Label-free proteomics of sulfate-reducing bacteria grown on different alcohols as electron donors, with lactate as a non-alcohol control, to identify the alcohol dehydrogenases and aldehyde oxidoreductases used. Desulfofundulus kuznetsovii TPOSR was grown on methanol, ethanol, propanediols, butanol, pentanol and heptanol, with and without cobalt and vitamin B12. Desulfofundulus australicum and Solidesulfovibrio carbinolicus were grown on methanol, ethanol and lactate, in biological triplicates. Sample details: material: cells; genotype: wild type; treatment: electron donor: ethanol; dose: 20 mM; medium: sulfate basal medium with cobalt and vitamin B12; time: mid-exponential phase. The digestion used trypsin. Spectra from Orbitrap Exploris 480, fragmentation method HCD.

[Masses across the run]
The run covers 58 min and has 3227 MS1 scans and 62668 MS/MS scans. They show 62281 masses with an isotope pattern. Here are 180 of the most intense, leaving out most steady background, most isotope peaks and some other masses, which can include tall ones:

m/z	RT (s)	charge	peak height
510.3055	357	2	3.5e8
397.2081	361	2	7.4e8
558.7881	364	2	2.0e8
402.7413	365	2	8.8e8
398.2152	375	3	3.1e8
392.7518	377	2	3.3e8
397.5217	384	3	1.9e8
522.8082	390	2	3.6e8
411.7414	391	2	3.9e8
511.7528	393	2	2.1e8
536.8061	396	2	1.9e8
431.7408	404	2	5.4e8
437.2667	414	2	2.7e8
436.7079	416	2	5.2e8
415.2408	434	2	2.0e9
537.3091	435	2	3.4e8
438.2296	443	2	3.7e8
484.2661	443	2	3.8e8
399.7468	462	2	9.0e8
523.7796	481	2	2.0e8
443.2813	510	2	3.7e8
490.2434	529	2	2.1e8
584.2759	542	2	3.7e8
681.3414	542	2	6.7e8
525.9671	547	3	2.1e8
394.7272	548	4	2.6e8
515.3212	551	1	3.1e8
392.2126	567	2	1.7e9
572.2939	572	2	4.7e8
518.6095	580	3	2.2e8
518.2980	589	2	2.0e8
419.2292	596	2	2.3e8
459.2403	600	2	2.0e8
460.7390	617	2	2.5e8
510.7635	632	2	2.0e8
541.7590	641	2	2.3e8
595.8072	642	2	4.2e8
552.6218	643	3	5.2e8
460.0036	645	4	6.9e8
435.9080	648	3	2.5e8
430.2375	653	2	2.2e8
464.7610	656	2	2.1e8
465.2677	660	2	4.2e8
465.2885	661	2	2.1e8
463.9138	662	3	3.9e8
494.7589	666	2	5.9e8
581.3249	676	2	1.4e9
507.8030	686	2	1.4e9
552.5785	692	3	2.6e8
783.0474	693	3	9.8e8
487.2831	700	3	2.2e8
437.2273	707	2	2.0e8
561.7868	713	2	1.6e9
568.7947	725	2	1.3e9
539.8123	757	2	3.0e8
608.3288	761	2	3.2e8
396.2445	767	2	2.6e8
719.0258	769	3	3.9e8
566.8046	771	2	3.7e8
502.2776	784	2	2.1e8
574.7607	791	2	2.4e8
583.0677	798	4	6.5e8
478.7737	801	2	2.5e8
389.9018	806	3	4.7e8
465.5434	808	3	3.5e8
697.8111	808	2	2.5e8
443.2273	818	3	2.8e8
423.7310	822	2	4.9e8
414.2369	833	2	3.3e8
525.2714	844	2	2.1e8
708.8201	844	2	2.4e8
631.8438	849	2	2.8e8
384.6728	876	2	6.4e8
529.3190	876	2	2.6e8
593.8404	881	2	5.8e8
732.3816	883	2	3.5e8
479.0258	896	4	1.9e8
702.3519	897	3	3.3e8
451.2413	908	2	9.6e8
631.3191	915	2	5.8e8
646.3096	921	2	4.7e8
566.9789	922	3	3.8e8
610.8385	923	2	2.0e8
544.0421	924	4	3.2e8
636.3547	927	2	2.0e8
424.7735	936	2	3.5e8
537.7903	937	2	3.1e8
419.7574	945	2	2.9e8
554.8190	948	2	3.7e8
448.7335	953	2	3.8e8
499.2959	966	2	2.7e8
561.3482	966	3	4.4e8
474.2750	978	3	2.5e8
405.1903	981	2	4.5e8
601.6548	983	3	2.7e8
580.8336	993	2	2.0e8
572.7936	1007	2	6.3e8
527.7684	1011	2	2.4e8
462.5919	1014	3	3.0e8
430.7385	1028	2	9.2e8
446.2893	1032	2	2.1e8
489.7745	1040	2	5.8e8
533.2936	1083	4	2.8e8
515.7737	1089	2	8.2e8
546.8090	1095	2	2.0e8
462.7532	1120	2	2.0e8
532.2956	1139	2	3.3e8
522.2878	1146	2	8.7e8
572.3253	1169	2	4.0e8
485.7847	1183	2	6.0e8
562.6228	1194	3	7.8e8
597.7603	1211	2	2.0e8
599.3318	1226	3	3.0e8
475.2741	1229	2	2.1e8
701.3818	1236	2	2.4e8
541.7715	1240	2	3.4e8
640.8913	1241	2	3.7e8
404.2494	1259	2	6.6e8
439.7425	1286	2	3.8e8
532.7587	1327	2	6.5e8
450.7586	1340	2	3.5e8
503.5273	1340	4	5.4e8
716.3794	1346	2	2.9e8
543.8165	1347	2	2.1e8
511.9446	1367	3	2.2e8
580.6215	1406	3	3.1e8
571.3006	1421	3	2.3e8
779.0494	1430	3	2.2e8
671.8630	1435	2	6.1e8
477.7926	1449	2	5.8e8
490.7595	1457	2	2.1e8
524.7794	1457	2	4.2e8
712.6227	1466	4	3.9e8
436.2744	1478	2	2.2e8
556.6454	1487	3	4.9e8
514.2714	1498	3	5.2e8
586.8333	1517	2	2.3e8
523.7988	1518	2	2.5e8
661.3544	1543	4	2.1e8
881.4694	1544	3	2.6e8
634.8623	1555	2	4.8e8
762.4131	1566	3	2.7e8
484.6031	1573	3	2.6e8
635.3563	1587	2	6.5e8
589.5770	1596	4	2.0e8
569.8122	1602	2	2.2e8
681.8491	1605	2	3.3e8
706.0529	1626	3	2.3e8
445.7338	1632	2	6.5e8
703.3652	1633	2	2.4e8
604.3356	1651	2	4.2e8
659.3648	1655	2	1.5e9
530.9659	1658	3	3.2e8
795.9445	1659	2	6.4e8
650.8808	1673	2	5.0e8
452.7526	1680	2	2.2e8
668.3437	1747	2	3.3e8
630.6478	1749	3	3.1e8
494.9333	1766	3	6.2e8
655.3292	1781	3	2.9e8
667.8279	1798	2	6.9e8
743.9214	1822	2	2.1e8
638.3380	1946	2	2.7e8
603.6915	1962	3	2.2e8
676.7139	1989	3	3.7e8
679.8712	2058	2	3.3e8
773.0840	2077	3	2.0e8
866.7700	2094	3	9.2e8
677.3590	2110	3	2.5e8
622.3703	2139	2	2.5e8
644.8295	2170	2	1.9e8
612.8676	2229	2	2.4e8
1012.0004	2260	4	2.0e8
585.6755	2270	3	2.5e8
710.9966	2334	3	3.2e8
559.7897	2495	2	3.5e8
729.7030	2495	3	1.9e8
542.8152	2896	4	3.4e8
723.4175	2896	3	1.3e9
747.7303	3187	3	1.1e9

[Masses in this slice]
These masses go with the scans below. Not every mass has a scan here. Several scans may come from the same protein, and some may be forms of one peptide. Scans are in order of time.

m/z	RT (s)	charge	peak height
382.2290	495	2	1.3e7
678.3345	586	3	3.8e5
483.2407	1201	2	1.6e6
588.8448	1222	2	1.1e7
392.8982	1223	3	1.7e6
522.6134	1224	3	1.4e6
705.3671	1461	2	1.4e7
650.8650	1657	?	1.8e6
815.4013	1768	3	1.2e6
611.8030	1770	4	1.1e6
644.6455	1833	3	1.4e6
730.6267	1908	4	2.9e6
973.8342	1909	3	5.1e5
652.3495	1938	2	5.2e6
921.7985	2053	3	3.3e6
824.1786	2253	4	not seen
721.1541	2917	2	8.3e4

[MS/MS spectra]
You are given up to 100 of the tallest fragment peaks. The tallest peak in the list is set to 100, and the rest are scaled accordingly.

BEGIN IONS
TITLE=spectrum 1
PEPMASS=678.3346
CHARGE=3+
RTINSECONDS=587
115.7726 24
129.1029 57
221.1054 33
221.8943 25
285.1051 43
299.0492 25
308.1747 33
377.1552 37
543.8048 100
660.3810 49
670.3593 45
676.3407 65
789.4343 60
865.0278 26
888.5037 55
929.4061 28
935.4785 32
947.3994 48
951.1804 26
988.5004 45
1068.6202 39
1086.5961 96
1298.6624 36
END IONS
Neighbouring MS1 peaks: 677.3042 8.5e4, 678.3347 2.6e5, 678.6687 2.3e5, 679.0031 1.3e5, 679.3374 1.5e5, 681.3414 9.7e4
Shortlist:
  M[Oxidation]HASSGTTGTPTVIYHTQK 90%
Protein: Phenylacetate-coenzyme A ligase (C3Y92_12505, A0A4P6HLI3, Solidesulfovibrio carbinolicus)
Fragment matches: 129.1029 is y(1)-H2O; 221.1054 is b(2)-CH4SO; 285.1051 is b(2); 543.8048 is y(9)(2+); 789.4343 is y(6); 888.5037 is y(7); 947.3994 is b(10)

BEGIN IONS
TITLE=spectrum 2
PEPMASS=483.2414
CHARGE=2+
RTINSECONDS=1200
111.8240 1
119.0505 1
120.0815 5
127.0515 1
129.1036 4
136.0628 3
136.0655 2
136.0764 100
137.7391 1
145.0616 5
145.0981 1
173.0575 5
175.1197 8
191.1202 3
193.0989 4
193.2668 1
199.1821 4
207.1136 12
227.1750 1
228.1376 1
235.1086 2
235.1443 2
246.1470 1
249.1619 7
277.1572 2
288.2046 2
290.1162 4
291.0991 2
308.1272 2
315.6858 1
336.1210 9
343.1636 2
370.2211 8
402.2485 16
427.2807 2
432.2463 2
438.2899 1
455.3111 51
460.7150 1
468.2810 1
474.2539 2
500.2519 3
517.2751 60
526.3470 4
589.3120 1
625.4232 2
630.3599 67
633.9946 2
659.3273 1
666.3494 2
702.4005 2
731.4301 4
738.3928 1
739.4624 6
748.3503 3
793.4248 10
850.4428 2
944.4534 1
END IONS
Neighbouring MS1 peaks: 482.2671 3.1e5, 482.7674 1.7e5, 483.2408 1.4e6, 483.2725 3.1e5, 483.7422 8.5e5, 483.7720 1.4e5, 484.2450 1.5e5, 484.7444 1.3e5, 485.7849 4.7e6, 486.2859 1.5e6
Shortlist:
  DGYIDNIR 99%
Protein: Phenylacetate-coenzyme A ligase (C3Y92_12505, A0A4P6HLI3, Solidesulfovibrio carbinolicus)
Fragment matches: 136.0764 is Y immonium; 145.0616 is a(2); 173.0575 is b(2); 175.1197 is y(1); 228.1376 is internal NI; 249.1619 is internal YI-CO; 277.1572 is internal YI; 288.2046 is y(2); 308.1272 is a(3); 315.6858 is y(5)(2+); 336.1210 is b(3); 343.1636 is internal IDN; 402.2485 is y(3); 500.2519 is y(4)-NH3; 517.2751 is y(4); 630.3599 is y(5); 793.4248 is y(6); 850.4428 is y(7)

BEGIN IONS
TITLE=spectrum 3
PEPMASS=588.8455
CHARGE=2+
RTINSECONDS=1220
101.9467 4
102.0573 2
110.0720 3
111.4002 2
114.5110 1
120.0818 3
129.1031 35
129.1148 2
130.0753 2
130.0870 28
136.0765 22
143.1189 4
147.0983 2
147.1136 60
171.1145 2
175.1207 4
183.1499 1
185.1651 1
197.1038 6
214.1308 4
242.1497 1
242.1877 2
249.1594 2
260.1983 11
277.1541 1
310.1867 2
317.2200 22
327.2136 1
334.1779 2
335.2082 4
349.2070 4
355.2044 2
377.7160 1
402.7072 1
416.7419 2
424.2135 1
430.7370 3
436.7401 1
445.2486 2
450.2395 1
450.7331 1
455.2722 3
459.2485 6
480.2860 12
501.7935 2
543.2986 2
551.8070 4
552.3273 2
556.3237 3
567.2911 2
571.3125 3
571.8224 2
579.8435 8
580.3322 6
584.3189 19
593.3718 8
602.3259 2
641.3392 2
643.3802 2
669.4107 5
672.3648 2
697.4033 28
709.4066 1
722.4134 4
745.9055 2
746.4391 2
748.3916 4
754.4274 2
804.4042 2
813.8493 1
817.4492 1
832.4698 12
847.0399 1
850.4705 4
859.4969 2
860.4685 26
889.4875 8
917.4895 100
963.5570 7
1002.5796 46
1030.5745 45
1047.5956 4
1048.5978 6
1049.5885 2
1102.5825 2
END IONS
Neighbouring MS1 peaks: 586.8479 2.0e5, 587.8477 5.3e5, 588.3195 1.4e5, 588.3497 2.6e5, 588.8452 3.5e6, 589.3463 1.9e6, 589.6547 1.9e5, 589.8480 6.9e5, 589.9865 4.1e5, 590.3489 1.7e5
Shortlist:
  GRLQELYGIK 99%
Protein: Phenylacetate-coenzyme A ligase (C3Y92_12505, A0A4P6HLI3, Solidesulfovibrio carbinolicus)
Fragment matches: 129.1031 is y(1)-H2O; 129.1148 is R immonium; 130.0870 is y(1)-NH3; 136.0765 is Y immonium; 143.1189 is internal GI-CO; 147.1136 is y(1); 171.1145 is internal GI; 197.1038 is b(2)-NH3; 214.1308 is b(2); 242.1497 is internal LQ; 242.1877 is y(2)-H2O; 249.1594 is internal LY-CO; 260.1983 is y(2); 277.1541 is internal LY; 310.1867 is b(3)-NH3; 317.2200 is y(3); 327.2136 is b(3); 334.1779 is internal LYG; 349.2070 is b(6)(2+); 430.7370 is b(7)(2+); 450.2395 is b(8)-H2O(2+); 450.7331 is b(8)-NH3(2+); 455.2722 is b(4); 459.2485 is b(8)(2+); 480.2860 is y(4); 556.3237 is a(5); 567.2911 is b(5)-NH3; 579.8435 is precursor-H2O(2+); 580.3322 is precursor-NH3(2+); 584.3189 is b(5); 593.3718 is y(5); 669.4107 is a(6); 697.4033 is b(6); 722.4134 is y(6); 832.4698 is a(7); 850.4705 is y(7); 860.4685 is b(7); 917.4895 is b(8); 963.5570 is y(8); 1002.5796 is a(9); 1030.5745 is b(9)

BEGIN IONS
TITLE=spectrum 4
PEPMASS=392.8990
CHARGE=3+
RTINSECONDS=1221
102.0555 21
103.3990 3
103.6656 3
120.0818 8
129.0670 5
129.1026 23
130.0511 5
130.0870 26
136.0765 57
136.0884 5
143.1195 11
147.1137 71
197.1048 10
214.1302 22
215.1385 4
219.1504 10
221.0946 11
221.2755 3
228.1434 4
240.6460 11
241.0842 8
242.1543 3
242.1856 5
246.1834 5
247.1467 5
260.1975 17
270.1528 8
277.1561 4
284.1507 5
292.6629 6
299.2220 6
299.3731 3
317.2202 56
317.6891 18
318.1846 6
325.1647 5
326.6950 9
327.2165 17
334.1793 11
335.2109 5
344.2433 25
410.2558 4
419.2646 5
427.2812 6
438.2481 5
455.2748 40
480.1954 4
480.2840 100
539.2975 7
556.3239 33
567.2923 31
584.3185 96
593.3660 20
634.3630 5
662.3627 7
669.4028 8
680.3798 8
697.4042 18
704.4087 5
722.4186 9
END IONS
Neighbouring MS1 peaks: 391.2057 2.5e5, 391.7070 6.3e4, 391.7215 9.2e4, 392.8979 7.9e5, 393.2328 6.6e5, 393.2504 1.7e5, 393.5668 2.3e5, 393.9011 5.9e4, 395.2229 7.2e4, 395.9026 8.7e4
The same neutral mass as scan 3, in a different charge state and at about the same time. The peaks in common include scan 3's b(5), b(6), y(1), y(2), y(3), y(4), y(5) and y(6).
Shortlist:
  GRLQELYGIK 99%
Protein: Phenylacetate-coenzyme A ligase (C3Y92_12505, A0A4P6HLI3, Solidesulfovibrio carbinolicus)
Fragment matches: 102.0555 is E immonium; 129.1026 is y(1)-H2O; 130.0870 is y(1)-NH3; 136.0765 is Y immonium; 147.1137 is y(1); 197.1048 is b(2)-NH3; 214.1302 is b(2); 221.0946 is internal YG; 228.1434 is b(4)(2+); 240.6460 is y(4)(2+); 242.1856 is y(2)-H2O; 260.1975 is y(2); 277.1561 is internal LY; 284.1507 is b(5)-NH3(2+); 292.6629 is b(5)(2+); 299.2220 is a(3); 317.2202 is y(3); 327.2165 is b(3); 334.1793 is internal LYG; 427.2812 is a(4); 438.2481 is b(4)-NH3; 455.2748 is b(4); 480.2840 is y(4); 556.3239 is a(5); 567.2923 is b(5)-NH3; 584.3185 is b(5); 593.3660 is y(5); 680.3798 is b(6)-NH3; 697.4042 is b(6); 704.4087 is y(6)-H2O; 722.4186 is y(6)

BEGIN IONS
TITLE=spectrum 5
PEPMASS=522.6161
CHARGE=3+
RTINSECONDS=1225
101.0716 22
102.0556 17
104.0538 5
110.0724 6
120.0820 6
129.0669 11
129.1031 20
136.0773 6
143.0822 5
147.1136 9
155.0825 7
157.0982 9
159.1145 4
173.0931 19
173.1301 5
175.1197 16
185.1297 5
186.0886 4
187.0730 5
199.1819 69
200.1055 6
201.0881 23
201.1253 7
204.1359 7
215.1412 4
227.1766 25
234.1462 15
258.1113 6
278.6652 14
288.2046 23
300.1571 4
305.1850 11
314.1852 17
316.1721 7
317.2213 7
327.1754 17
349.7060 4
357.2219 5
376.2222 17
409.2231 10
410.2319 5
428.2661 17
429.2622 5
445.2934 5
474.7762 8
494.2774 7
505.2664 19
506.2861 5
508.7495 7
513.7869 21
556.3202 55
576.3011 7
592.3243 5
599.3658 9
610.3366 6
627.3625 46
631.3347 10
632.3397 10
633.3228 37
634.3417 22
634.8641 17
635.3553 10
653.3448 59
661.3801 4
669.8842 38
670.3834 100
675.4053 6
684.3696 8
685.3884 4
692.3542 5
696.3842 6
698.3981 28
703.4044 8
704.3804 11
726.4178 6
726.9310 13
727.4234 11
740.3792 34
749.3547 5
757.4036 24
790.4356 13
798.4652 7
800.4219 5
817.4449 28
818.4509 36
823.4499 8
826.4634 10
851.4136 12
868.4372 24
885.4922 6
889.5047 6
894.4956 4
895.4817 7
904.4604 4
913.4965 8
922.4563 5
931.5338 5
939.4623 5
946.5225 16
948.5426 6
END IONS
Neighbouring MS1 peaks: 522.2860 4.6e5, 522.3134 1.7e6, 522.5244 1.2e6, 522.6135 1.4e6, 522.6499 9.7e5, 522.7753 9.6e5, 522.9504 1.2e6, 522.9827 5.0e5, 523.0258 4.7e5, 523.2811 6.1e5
Shortlist:
  RSLAQAAQSPFYAR 99%
Protein: Phenylacetate-coenzyme A ligase (C3Y92_12505, A0A4P6HLI3, Solidesulfovibrio carbinolicus)
Fragment matches: 101.0716 is Q immonium; 120.0820 is F immonium; 136.0773 is Y immonium; 175.1197 is y(1); 278.6652 is b(5)(2+); 314.1852 is b(6)(2+); 327.1754 is y(5)(2+); 349.7060 is b(7)(2+); 357.2219 is b(3); 409.2231 is y(3); 428.2661 is b(4); 556.3202 is b(5); 599.3658 is a(6); 610.3366 is b(6)-NH3; 627.3625 is b(6); 653.3448 is y(5); 698.3981 is b(7); 740.3792 is y(6); 798.4652 is a(8); 826.4634 is b(8); 851.4136 is y(7)-NH3; 868.4372 is y(7); 885.4922 is a(9); 895.4817 is b(9)-H2O; 913.4965 is b(9); 922.4563 is y(8)-NH3; 939.4623 is y(8)

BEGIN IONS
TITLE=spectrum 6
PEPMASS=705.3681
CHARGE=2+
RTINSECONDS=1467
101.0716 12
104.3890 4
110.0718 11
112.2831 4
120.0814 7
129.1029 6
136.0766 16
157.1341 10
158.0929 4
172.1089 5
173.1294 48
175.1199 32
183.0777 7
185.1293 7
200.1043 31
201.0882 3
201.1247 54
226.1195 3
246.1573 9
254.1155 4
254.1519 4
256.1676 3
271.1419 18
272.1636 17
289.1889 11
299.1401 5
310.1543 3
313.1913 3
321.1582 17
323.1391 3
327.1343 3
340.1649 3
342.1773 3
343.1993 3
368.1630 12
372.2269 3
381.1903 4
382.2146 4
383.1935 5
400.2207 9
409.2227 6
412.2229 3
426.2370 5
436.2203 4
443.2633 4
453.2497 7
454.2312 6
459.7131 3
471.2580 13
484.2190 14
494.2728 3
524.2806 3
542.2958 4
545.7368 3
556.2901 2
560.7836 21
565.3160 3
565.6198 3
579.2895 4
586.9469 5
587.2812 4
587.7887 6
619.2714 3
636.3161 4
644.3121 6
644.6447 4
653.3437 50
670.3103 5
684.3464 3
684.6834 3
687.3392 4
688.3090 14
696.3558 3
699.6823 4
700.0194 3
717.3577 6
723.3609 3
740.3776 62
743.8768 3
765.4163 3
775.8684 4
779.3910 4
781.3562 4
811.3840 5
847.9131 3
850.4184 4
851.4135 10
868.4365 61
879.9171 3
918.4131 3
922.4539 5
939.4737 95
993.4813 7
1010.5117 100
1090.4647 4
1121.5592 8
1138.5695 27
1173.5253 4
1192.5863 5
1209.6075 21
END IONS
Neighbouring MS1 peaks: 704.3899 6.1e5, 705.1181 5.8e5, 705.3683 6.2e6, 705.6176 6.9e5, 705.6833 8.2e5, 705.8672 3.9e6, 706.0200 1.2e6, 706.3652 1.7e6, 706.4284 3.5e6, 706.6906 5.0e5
Relative to scan 5, this peptide measures about 156.10 Da lighter. The peaks in common include scan 5's y(1), y(3), y(5), y(6), y(7) and y(8). Shifted by that mass: that scan's b(4) to 272.1636 (b(3) here), b(5) to 400.2207 (b(4) here), b(6) to 471.2580 (b(5) here), b(7) to 542.2958 (b(6) here).
Shortlist:
  SLAQAAQSPFYAR 99%
Protein: Phenylacetate-coenzyme A ligase (C3Y92_12505, A0A4P6HLI3, Solidesulfovibrio carbinolicus)
Fragment matches: 101.0716 is Q immonium; 120.0814 is F immonium; 136.0766 is Y immonium; 158.0929 is y(1)-NH3; 172.1089 is internal AQ-CO; 173.1294 is a(2); 175.1199 is y(1); 200.1043 is internal AQ; 201.1247 is b(2); 246.1573 is y(2); 254.1519 is b(3)-H2O; 271.1419 is internal AQA; 272.1636 is b(3); 313.1913 is internal LAQ; 342.1773 is internal AQAA; 372.2269 is a(4); 382.2146 is b(4)-H2O; 383.1935 is b(4)-NH3; 400.2207 is b(4); 409.2227 is y(3); 443.2633 is a(5); 453.2497 is b(5)-H2O; 454.2312 is b(5)-NH3; 471.2580 is b(5); 524.2806 is b(6)-H2O; 542.2958 is b(6); 556.2901 is y(4); 560.7836 is y(10)-H2O(2+); 636.3161 is y(5)-NH3; 653.3437 is y(5); 696.3558 is precursor-H2O(2+); 740.3776 is y(6); 850.4184 is y(7)-H2O; 851.4135 is y(7)-NH3; 868.4365 is y(7); 922.4539 is y(8)-NH3; 939.4737 is y(8); 993.4813 is y(9)-NH3; 1010.5117 is y(9); 1138.5695 is y(10); 1192.5863 is y(11)-NH3; 1209.6075 is y(11)
Further peaks fit a co-eluting peptide: AIATHALSIFGDHSDVM[Oxidation]SAR (3+), giving 185.1293 is b(2); 256.1676 is b(3); 494.2728 is b(5); 565.3160 is b(6); 781.3562 is y(7); 918.4131 is y(8); 1090.4647 is y(10)

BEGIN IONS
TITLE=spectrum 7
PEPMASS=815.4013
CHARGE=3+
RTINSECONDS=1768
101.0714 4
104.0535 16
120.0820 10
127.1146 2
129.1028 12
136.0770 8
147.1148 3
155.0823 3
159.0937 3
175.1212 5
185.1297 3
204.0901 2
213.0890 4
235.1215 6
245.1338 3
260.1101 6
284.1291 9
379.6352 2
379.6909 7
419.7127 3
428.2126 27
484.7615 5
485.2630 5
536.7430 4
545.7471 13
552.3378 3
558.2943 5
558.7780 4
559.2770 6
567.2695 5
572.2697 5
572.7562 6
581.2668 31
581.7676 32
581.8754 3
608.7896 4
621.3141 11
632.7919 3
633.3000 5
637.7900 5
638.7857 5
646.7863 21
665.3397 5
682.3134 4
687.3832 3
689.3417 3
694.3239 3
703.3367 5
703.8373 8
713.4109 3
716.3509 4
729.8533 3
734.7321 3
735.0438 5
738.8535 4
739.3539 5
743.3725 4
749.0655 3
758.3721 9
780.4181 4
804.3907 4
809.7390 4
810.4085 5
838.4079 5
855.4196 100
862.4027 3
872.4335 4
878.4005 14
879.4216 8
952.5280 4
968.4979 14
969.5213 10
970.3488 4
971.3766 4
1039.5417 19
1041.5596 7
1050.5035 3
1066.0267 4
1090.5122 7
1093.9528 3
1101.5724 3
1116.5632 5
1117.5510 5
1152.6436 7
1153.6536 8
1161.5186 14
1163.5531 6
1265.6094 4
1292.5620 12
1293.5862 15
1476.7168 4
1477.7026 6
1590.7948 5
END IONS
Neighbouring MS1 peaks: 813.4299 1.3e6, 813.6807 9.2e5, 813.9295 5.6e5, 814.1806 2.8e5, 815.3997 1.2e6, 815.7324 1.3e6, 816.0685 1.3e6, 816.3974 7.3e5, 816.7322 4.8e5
Shortlist:
  QDLRDSYPDAMLALPHSEMVR 99%
Protein: Phenylacetate-coenzyme A ligase (C3Y92_12505, A0A4P6HLI3, Solidesulfovibrio carbinolicus)
Fragment matches: 101.0714 is a(1); 104.0535 is M immonium; 136.0770 is Y immonium; 175.1212 is y(1); 185.1297 is internal LA; 213.0890 is internal PD; 235.1215 is internal PH; 245.1338 is internal ML; 379.6909 is y(6)(2+); 428.2126 is y(7)(2+); 484.7615 is y(8)(2+); 485.2630 is y(8)(2+) 13C; 536.7430 is b(9)-H2O(2+); 545.7471 is b(9)(2+); 572.2697 is b(10)-H2O(2+); 572.7562 is b(10)-NH3(2+); 581.2668 is b(10)(2+); 581.7676 is b(10)(2+) 13C; 621.3141 is y(5); 637.7900 is b(11)-H2O(2+); 646.7863 is b(11)(2+); 694.3239 is b(12)-H2O(2+); 703.3367 is b(12)(2+); 703.8373 is b(12)(2+) 13C; 729.8533 is b(13)-H2O(2+); 738.8535 is b(13)(2+); 739.3539 is b(13)(2+) 13C; 758.3721 is y(6); 809.7390 is precursor-NH3(3+); 838.4079 is y(7)-NH3; 855.4196 is y(7); 878.4005 is b(7); 968.4979 is y(8); 1039.5417 is y(9); 1152.6436 is y(10); 1153.6536 is y(10) 13C; 1161.5186 is b(10); 1292.5620 is b(11); 1476.7168 is b(13)

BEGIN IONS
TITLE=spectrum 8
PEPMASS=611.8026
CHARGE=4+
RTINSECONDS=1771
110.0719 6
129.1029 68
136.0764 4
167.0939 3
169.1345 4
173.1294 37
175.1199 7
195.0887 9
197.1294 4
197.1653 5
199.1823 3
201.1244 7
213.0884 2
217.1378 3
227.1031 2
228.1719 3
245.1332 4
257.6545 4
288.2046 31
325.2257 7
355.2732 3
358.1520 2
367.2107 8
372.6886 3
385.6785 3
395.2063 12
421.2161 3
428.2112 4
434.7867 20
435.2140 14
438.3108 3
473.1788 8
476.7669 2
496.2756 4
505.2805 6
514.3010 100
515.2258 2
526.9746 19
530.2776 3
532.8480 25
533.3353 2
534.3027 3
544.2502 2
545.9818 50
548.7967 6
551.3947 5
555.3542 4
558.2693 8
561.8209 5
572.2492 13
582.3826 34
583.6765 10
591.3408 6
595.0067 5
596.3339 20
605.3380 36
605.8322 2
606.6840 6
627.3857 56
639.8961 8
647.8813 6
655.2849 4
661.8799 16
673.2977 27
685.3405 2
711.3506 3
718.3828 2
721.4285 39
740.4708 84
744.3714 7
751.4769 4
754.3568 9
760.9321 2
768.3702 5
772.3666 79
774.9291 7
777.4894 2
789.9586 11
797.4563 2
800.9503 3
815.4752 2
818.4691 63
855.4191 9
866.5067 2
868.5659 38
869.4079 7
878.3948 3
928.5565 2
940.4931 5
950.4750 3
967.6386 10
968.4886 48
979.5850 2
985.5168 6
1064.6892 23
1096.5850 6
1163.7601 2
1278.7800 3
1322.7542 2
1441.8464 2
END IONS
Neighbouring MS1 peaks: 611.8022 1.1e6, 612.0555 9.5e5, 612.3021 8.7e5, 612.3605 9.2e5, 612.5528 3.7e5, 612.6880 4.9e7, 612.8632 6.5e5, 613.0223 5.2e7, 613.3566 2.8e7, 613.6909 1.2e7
The same neutral mass as scan 7, at another charge and at about the same time. The peaks in common include that scan's b(7), y(1), y(7), y(7)(2+) and y(8).
Shortlist:
  QDLRDSYPDAMLALPHSEMVR 60%
Protein: Phenylacetate-coenzyme A ligase (C3Y92_12505, A0A4P6HLI3, Solidesulfovibrio carbinolicus), if the peptide is right
Fragment matches: 110.0719 is H immonium; 136.0764 is Y immonium; 175.1199 is y(1); 428.2112 is y(7)(2+); 572.2492 is b(10)-H2O(2+); 855.4191 is y(7); 878.3948 is b(7); 950.4750 is y(8)-H2O; 968.4886 is y(8)
Further peaks fit a co-eluting peptide: SLGHYDVPVKLLPELR (3+), giving 201.1244 is b(2); 288.2046 is y(2); 395.2063 is b(4); 514.3010 is y(4); 558.2693 is b(5); 627.3857 is y(5); 673.2977 is b(6); 740.4708 is y(6); 772.3666 is b(7); 868.5659 is y(7); 1064.6892 is y(9); 1096.5850 is b(10); 1163.7601 is y(10); 1278.7800 is y(11); 1322.7542 is b(12); 1441.8464 is y(12)

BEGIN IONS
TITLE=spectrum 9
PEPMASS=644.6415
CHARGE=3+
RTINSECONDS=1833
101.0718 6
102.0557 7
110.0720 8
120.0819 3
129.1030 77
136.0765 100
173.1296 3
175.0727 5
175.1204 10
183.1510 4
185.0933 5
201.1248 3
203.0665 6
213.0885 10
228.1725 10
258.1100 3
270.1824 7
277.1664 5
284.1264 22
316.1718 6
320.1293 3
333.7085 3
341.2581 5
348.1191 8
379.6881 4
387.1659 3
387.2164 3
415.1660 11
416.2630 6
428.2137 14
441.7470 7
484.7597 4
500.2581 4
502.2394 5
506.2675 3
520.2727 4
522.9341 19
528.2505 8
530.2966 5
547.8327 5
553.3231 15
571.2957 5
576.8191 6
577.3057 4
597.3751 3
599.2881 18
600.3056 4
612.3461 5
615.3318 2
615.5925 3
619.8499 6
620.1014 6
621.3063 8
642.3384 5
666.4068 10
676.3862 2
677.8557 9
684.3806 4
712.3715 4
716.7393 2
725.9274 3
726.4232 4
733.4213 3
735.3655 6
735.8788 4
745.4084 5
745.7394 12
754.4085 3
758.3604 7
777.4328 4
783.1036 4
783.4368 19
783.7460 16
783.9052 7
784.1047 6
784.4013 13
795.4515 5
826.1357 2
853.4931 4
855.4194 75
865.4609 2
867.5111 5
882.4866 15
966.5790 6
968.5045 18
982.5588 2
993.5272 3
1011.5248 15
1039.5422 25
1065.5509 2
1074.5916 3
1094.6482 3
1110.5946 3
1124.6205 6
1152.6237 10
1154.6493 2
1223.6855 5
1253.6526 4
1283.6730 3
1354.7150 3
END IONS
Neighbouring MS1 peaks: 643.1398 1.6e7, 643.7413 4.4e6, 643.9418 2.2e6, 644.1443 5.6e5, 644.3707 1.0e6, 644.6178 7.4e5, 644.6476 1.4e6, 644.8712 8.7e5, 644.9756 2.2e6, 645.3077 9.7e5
Relative to scan 7, the neutral mass is about 512.28 Da lighter. Shared peaks include that scan's y(6), y(6)(2+), y(7), y(7)(2+), y(8), y(8)(2+), y(9) and y(10).
Shortlist:
  DSYPDAMLALPHSEMVR 99%
Protein: Phenylacetate-coenzyme A ligase (C3Y92_12505, A0A4P6HLI3, Solidesulfovibrio carbinolicus)
Fragment matches: 102.0557 is E immonium; 110.0720 is H immonium; 136.0765 is Y immonium; 175.0727 is a(2); 175.1204 is y(1); 203.0665 is b(2); 284.1264 is internal PDA; 316.1718 is internal AML; 348.1191 is b(3)-H2O; 379.6881 is y(6)(2+); 415.1660 is internal PDAM; 428.2137 is y(7)(2+); 484.7597 is y(8)(2+); 520.2727 is y(9)(2+); 522.9341 is y(14)(3+); 528.2505 is internal PDAML; 576.8191 is y(10)(2+); 599.2881 is internal PDAMLA; 621.3063 is y(5); 642.3384 is y(11)(2+); 677.8557 is y(12)(2+); 735.3655 is y(13)(2+); 758.3604 is y(6); 783.9052 is y(14)(2+); 784.4013 is y(14)(2+) 13C; 855.4194 is y(7); 968.5045 is y(8); 1039.5422 is y(9); 1152.6237 is y(10); 1283.6730 is y(11); 1354.7150 is y(12)
Further peaks fit a co-eluting peptide: VKLSATARPVAVQELESELHQLR (4+), giving 228.1725 is b(2); 341.2581 is b(3); 416.2630 is y(3); 553.3231 is y(4); 666.4068 is y(5); 795.4515 is y(6); 882.4866 is y(7); 1011.5248 is y(8); 1124.6205 is y(9); 1253.6526 is y(10)

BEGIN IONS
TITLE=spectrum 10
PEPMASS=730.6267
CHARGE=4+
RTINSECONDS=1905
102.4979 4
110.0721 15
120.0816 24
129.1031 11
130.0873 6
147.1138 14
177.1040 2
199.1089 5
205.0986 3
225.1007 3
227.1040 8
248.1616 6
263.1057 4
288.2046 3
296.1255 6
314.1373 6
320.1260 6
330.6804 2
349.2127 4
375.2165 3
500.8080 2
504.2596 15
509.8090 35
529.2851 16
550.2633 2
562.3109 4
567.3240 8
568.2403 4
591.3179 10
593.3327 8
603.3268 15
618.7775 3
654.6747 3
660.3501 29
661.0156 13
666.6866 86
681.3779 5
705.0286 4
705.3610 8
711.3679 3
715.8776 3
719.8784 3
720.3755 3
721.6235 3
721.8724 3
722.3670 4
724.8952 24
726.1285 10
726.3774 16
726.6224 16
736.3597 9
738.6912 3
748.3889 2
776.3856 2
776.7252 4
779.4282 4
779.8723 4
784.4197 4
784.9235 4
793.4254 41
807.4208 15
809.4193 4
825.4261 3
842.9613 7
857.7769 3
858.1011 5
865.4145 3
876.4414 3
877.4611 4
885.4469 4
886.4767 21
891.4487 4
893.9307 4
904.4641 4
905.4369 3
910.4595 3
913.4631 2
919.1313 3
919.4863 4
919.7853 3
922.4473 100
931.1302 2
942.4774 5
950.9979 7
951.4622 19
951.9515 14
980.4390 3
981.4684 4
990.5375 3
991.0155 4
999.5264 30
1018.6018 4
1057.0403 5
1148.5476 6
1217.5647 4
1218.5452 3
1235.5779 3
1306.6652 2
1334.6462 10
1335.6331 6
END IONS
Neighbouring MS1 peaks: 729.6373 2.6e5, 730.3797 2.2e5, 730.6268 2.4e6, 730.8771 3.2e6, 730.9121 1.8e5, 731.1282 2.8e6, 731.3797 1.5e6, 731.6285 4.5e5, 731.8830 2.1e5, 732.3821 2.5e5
Shortlist:
  RFAEVGFDPESVHSLDDVGRIPFTTK 99%
Protein: Phenylacetate-coenzyme A ligase (C3Y92_12505, A0A4P6HLI3, Solidesulfovibrio carbinolicus)
Fragment matches: 110.0721 is H immonium; 120.0816 is F immonium; 129.1031 is y(1)-H2O; 130.0873 is y(1)-NH3; 147.1138 is y(1); 177.1040 is internal GF-CO; 199.1089 is internal PE-CO; 205.0986 is internal GF; 225.1007 is internal HS; 227.1040 is internal PE; 248.1616 is y(2); 263.1057 is internal FD; 296.1255 is internal PES-H2O; 314.1373 is internal PES; 320.1260 is internal GFD; 330.6804 is b(6)(2+); 349.2127 is y(3); 375.2165 is b(3); 500.8080 is y(9)-H2O(2+); 504.2596 is b(4); 509.8090 is y(9)(2+); 529.2851 is y(14)(3+); 550.2633 is internal PESVH; 562.3109 is y(15)(3+); 567.3240 is y(10)(2+); 591.3179 is y(16)(3+); 593.3327 is y(5); 603.3268 is b(5); 660.3501 is b(6); 666.6866 is y(18)(3+); 681.3779 is y(12)(2+); 705.0286 is y(19)(3+); 705.3610 is y(19)(3+) 13C; 724.8952 is y(13)(2+); 726.1285 is precursor-H2O(4+); 726.3774 is precursor-H2O(4+) 13C; 726.6224 is precursor-H2O(4+) 13C2; 736.3597 is b(13)(2+); 738.6912 is b(20)(3+); 776.3856 is b(21)(3+); 776.7252 is b(21)(3+) 13C; 779.4282 is a(7); 779.8723 is b(14)(2+); 784.4197 is y(14)-H2O(2+); 784.9235 is y(14)-H2O(2+) 13C; 793.4254 is y(14)(2+); 807.4208 is b(7); 842.9613 is y(15)(2+); 886.4767 is y(16)(2+); 891.4487 is b(24)(3+); 893.9307 is b(16)(2+); 922.4473 is b(8); 942.4774 is y(17)-NH3(2+); 950.9979 is y(17)(2+); 991.0155 is y(18)-NH3(2+); 999.5264 is y(18)(2+); 1018.6018 is y(9); 1057.0403 is y(19)(2+); 1148.5476 is b(10); 1217.5647 is b(11)-H2O; 1218.5452 is b(11)-NH3; 1235.5779 is b(11); 1334.6462 is b(12)

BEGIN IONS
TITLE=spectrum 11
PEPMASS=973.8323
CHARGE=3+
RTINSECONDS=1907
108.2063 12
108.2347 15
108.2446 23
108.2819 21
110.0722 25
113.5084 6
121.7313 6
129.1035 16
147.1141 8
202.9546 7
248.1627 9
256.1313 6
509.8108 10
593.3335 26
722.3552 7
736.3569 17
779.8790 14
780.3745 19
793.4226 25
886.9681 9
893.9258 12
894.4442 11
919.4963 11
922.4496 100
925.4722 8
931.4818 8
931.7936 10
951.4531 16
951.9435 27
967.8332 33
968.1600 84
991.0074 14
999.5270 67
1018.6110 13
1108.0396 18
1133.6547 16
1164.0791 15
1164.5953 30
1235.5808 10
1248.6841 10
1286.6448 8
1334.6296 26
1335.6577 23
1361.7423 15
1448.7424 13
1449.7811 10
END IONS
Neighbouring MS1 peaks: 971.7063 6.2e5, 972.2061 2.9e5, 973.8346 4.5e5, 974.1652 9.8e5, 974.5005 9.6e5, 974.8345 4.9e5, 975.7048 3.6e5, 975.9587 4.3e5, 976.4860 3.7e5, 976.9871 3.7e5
Same neutral mass as scan 10, in a different charge state and at about the same time. Recurring here: that scan's b(16)(2+), y(1), y(2), y(5), y(9), y(9)(2+), y(14)(2+) and y(18)(2+).
Shortlist:
  RFAEVGFDPESVHSLDDVGRIPFTTK 90%
Protein: Phenylacetate-coenzyme A ligase (C3Y92_12505, A0A4P6HLI3, Solidesulfovibrio carbinolicus)
Fragment matches: 110.0722 is H immonium; 129.1035 is y(1)-H2O; 147.1141 is y(1); 248.1627 is y(2); 509.8108 is y(9)(2+); 593.3335 is y(5); 736.3569 is b(13)(2+); 779.8790 is b(14)(2+); 780.3745 is b(14)(2+) 13C; 793.4226 is y(14)(2+); 893.9258 is b(16)(2+); 922.4496 is b(8); 951.4531 is b(17)(2+); 967.8332 is precursor-H2O(3+); 968.1600 is precursor-NH3(3+); 991.0074 is y(18)-NH3(2+); 999.5270 is y(18)(2+); 1018.6110 is y(9); 1164.0791 is b(21)(2+); 1235.5808 is b(11); 1361.7423 is y(12)

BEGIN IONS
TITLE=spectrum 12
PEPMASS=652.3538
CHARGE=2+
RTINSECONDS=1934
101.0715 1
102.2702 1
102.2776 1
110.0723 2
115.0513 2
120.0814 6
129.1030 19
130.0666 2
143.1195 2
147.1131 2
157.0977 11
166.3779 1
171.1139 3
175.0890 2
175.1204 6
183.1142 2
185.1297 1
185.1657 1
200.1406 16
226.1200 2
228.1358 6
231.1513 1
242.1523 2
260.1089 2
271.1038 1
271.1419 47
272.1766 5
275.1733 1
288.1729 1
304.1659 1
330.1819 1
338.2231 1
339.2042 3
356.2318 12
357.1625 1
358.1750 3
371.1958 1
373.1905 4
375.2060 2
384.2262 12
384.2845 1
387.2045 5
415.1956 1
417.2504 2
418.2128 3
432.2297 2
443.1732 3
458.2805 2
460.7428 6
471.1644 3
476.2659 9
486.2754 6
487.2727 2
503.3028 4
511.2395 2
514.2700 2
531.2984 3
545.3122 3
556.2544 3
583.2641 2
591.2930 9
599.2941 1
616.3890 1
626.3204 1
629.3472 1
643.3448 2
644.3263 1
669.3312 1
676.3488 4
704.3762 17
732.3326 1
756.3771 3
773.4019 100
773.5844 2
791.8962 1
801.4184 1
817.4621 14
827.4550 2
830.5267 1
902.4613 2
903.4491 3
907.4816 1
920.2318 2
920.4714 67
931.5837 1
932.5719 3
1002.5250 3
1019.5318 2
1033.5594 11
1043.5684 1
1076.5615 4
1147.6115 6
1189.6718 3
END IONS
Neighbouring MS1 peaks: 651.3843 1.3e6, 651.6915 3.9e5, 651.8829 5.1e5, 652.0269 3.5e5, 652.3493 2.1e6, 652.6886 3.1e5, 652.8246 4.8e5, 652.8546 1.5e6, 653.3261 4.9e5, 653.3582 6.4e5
Shortlist:
  GVNIFPMQIER 90%
Protein: Phenylacetate-coenzyme A ligase (C3Y92_12505, A0A4P6HLI3, Solidesulfovibrio carbinolicus)
Fragment matches: 101.0715 is Q immonium; 120.0814 is F immonium; 129.1030 is a(2); 157.0977 is b(2); 175.1204 is y(1); 200.1406 is internal NI-CO; 228.1358 is internal NI; 242.1523 is internal QI; 260.1089 is internal MQ; 271.1419 is b(3); 304.1659 is y(2); 356.2318 is a(4); 357.1625 is internal PMQ; 371.1958 is internal QIE; 373.1905 is internal MQI; 375.2060 is internal NIF; 384.2262 is b(4); 387.2045 is y(6)(2+); 417.2504 is y(3); 460.7428 is y(7)(2+); 503.3028 is a(5); 514.2700 is b(5)-NH3; 531.2984 is b(5); 545.3122 is y(4); 599.2941 is internal PMQIE; 643.3448 is precursor-H2O(2+); 676.3488 is y(5); 756.3771 is y(6)-NH3; 773.4019 is y(6); 902.4613 is y(7)-H2O; 903.4491 is y(7)-NH3; 920.4714 is y(7); 1033.5594 is y(8); 1147.6115 is y(9)

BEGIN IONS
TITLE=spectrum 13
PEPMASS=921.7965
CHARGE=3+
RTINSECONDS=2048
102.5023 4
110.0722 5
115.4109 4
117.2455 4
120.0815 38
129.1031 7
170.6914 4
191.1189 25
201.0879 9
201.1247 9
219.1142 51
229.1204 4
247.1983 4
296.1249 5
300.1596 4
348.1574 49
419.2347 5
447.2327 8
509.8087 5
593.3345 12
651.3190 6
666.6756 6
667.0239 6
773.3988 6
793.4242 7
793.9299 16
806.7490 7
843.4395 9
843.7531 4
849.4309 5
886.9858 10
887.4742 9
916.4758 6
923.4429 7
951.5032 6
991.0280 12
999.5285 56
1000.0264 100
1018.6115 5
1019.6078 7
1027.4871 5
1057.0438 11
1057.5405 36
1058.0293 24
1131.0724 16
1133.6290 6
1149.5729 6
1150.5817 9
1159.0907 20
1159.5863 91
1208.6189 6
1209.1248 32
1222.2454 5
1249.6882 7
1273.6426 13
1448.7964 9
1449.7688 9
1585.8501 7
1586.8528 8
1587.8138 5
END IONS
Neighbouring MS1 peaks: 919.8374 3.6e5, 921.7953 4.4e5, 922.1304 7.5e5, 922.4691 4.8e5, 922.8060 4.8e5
Compared with scan 11, the neutral mass is about 156.11 Da lighter. Recurring here: scan 11's y(5), y(9), y(9)(2+), y(14)(2+) and y(18)(2+).
Shortlist:
  FAEVGFDPESVHSLDDVGRIPFTTK 90%
Protein: Phenylacetate-coenzyme A ligase (C3Y92_12505, A0A4P6HLI3, Solidesulfovibrio carbinolicus)
Fragment matches: 110.0722 is H immonium; 120.0815 is F immonium; 129.1031 is y(1)-H2O; 191.1189 is a(2); 219.1142 is b(2); 300.1596 is internal AEV; 348.1574 is b(3); 419.2347 is a(4); 447.2327 is b(4); 509.8087 is y(9)(2+); 593.3345 is y(5); 651.3190 is b(6); 793.4242 is y(14)(2+); 991.0280 is y(18)-NH3(2+); 999.5285 is y(18)(2+); 1000.0264 is y(18)(2+) 13C; 1018.6115 is y(9); 1057.0438 is y(19)(2+); 1133.6290 is y(10); 1150.5817 is y(21)-NH3(2+); 1159.0907 is y(21)(2+); 1208.6189 is y(22)(2+); 1448.7964 is y(13); 1585.8501 is y(14); 1586.8528 is y(14) 13C

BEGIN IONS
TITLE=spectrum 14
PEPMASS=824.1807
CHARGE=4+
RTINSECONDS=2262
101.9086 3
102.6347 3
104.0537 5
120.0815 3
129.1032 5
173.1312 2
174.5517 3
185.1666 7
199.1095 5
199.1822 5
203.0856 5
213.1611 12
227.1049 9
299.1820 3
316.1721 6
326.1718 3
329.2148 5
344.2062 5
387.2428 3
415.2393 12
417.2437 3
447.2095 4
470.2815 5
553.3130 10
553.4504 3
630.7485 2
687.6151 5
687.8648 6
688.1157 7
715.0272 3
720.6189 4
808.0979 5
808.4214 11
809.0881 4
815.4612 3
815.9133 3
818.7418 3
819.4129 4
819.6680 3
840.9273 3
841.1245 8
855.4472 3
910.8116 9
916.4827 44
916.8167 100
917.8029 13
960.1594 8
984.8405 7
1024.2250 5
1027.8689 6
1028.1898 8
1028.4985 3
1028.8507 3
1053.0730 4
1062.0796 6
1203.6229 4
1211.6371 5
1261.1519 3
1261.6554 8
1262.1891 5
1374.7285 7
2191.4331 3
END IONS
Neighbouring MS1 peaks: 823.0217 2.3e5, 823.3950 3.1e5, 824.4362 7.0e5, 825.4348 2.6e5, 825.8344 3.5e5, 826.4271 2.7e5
Shortlist:
  VLMAMPEVGQDYQIVLERDGYIDNIRVR at M+1 75%
  VLMAMPEVGQDYQ[Deamidated]IVLERDGYIDNIRVR 10%
Protein: Phenylacetate-coenzyme A ligase (C3Y92_12505, A0A4P6HLI3, Solidesulfovibrio carbinolicus)
Fragment matches, assuming the first: 104.0537 is M immonium; 185.1666 is a(2); 213.1611 is b(2); 316.1721 is internal LMA; 326.1718 is internal PEV; 329.2148 is y(5)(2+); 344.2062 is b(3); 387.2428 is a(4); 415.2393 is b(4); 447.2095 is internal LMAM; 553.3130 is y(9)(2+); 808.0979 is y(20)(3+); 819.4129 is precursor-H2O(4+); 819.6680 is precursor-NH3(4+); 841.1245 is y(21)(3+); 916.4827 is y(23)(3+); 916.8167 is y(23)(3+) 13C; 960.1594 is y(24)(3+); 1053.0730 is y(17)-NH3(2+); 1203.6229 is y(10)-NH3; 1211.6371 is y(20)(2+); 1261.1519 is b(22)(2+); 1261.6554 is b(22)(2+) 13C

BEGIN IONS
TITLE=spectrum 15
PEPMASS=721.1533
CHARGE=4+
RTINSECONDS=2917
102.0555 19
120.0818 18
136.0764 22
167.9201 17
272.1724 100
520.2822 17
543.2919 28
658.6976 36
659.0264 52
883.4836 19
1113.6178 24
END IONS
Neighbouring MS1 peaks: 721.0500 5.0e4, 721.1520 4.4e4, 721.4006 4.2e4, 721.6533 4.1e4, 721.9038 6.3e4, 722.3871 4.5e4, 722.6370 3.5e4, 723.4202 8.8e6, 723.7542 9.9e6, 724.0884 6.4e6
Shortlist:
  VTGIHIIPSYALYLHSIFAEIGVDPR 60%
Protein: Phenylacetate-coenzyme A ligase (C3Y92_12505, A0A4P6HLI3, Solidesulfovibrio carbinolicus), if the peptide is right
Fragment matches: 102.0555 is E immonium; 120.0818 is F immonium; 136.0764 is Y immonium; 272.1724 is y(2); 543.2919 is y(5); 883.4836 is b(16)(2+); 1113.6178 is b(20)(2+)

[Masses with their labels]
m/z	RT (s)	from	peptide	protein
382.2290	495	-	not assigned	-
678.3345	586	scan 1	M[Oxidation]HASSGTTGTPTVIYHTQK	Phenylacetate-coenzyme A ligase (A0A4P6HLI3)
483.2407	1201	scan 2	DGYIDNIR	Phenylacetate-coenzyme A ligase (A0A4P6HLI3)
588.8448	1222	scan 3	GRLQELYGIK	Phenylacetate-coenzyme A ligase (A0A4P6HLI3)
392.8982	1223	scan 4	GRLQELYGIK	Phenylacetate-coenzyme A ligase (A0A4P6HLI3)
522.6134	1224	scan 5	RSLAQAAQSPFYAR	Phenylacetate-coenzyme A ligase (A0A4P6HLI3)
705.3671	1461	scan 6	SLAQAAQSPFYAR	Phenylacetate-coenzyme A ligase (A0A4P6HLI3)
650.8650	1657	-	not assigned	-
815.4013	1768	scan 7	QDLRDSYPDAMLALPHSEMVR	Phenylacetate-coenzyme A ligase (A0A4P6HLI3)
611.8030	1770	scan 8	QDLRDSYPDAMLALPHSEMVR (uncertain)	Phenylacetate-coenzyme A ligase (A0A4P6HLI3), if the peptide is right
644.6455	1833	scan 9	DSYPDAMLALPHSEMVR	Phenylacetate-coenzyme A ligase (A0A4P6HLI3)
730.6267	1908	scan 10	RFAEVGFDPESVHSLDDVGRIPFTTK	Phenylacetate-coenzyme A ligase (A0A4P6HLI3)
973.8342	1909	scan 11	RFAEVGFDPESVHSLDDVGRIPFTTK	Phenylacetate-coenzyme A ligase (A0A4P6HLI3)
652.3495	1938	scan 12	GVNIFPMQIER	Phenylacetate-coenzyme A ligase (A0A4P6HLI3)
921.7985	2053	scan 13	FAEVGFDPESVHSLDDVGRIPFTTK	Phenylacetate-coenzyme A ligase (A0A4P6HLI3)
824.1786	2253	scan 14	VLMAMPEVGQDYQIVLERDGYIDNIRVR at M+1 (uncertain)	Phenylacetate-coenzyme A ligase (A0A4P6HLI3)
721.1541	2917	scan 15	VTGIHIIPSYALYLHSIFAEIGVDPR (uncertain)	Phenylacetate-coenzyme A ligase (A0A4P6HLI3), if the peptide is right

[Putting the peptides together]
- Scans 1, 2, 3, 4, 5, 6, 7, 9, 10, 11, 12, 13 and 14: 11 peptides of Phenylacetate-coenzyme A ligase (C3Y92_12505, A0A4P6HLI3, Solidesulfovibrio carbinolicus). These scans cover residues 25-104, 219-228 and 333-371 of its 433 residues. Scans 8 and 15 may belong here too.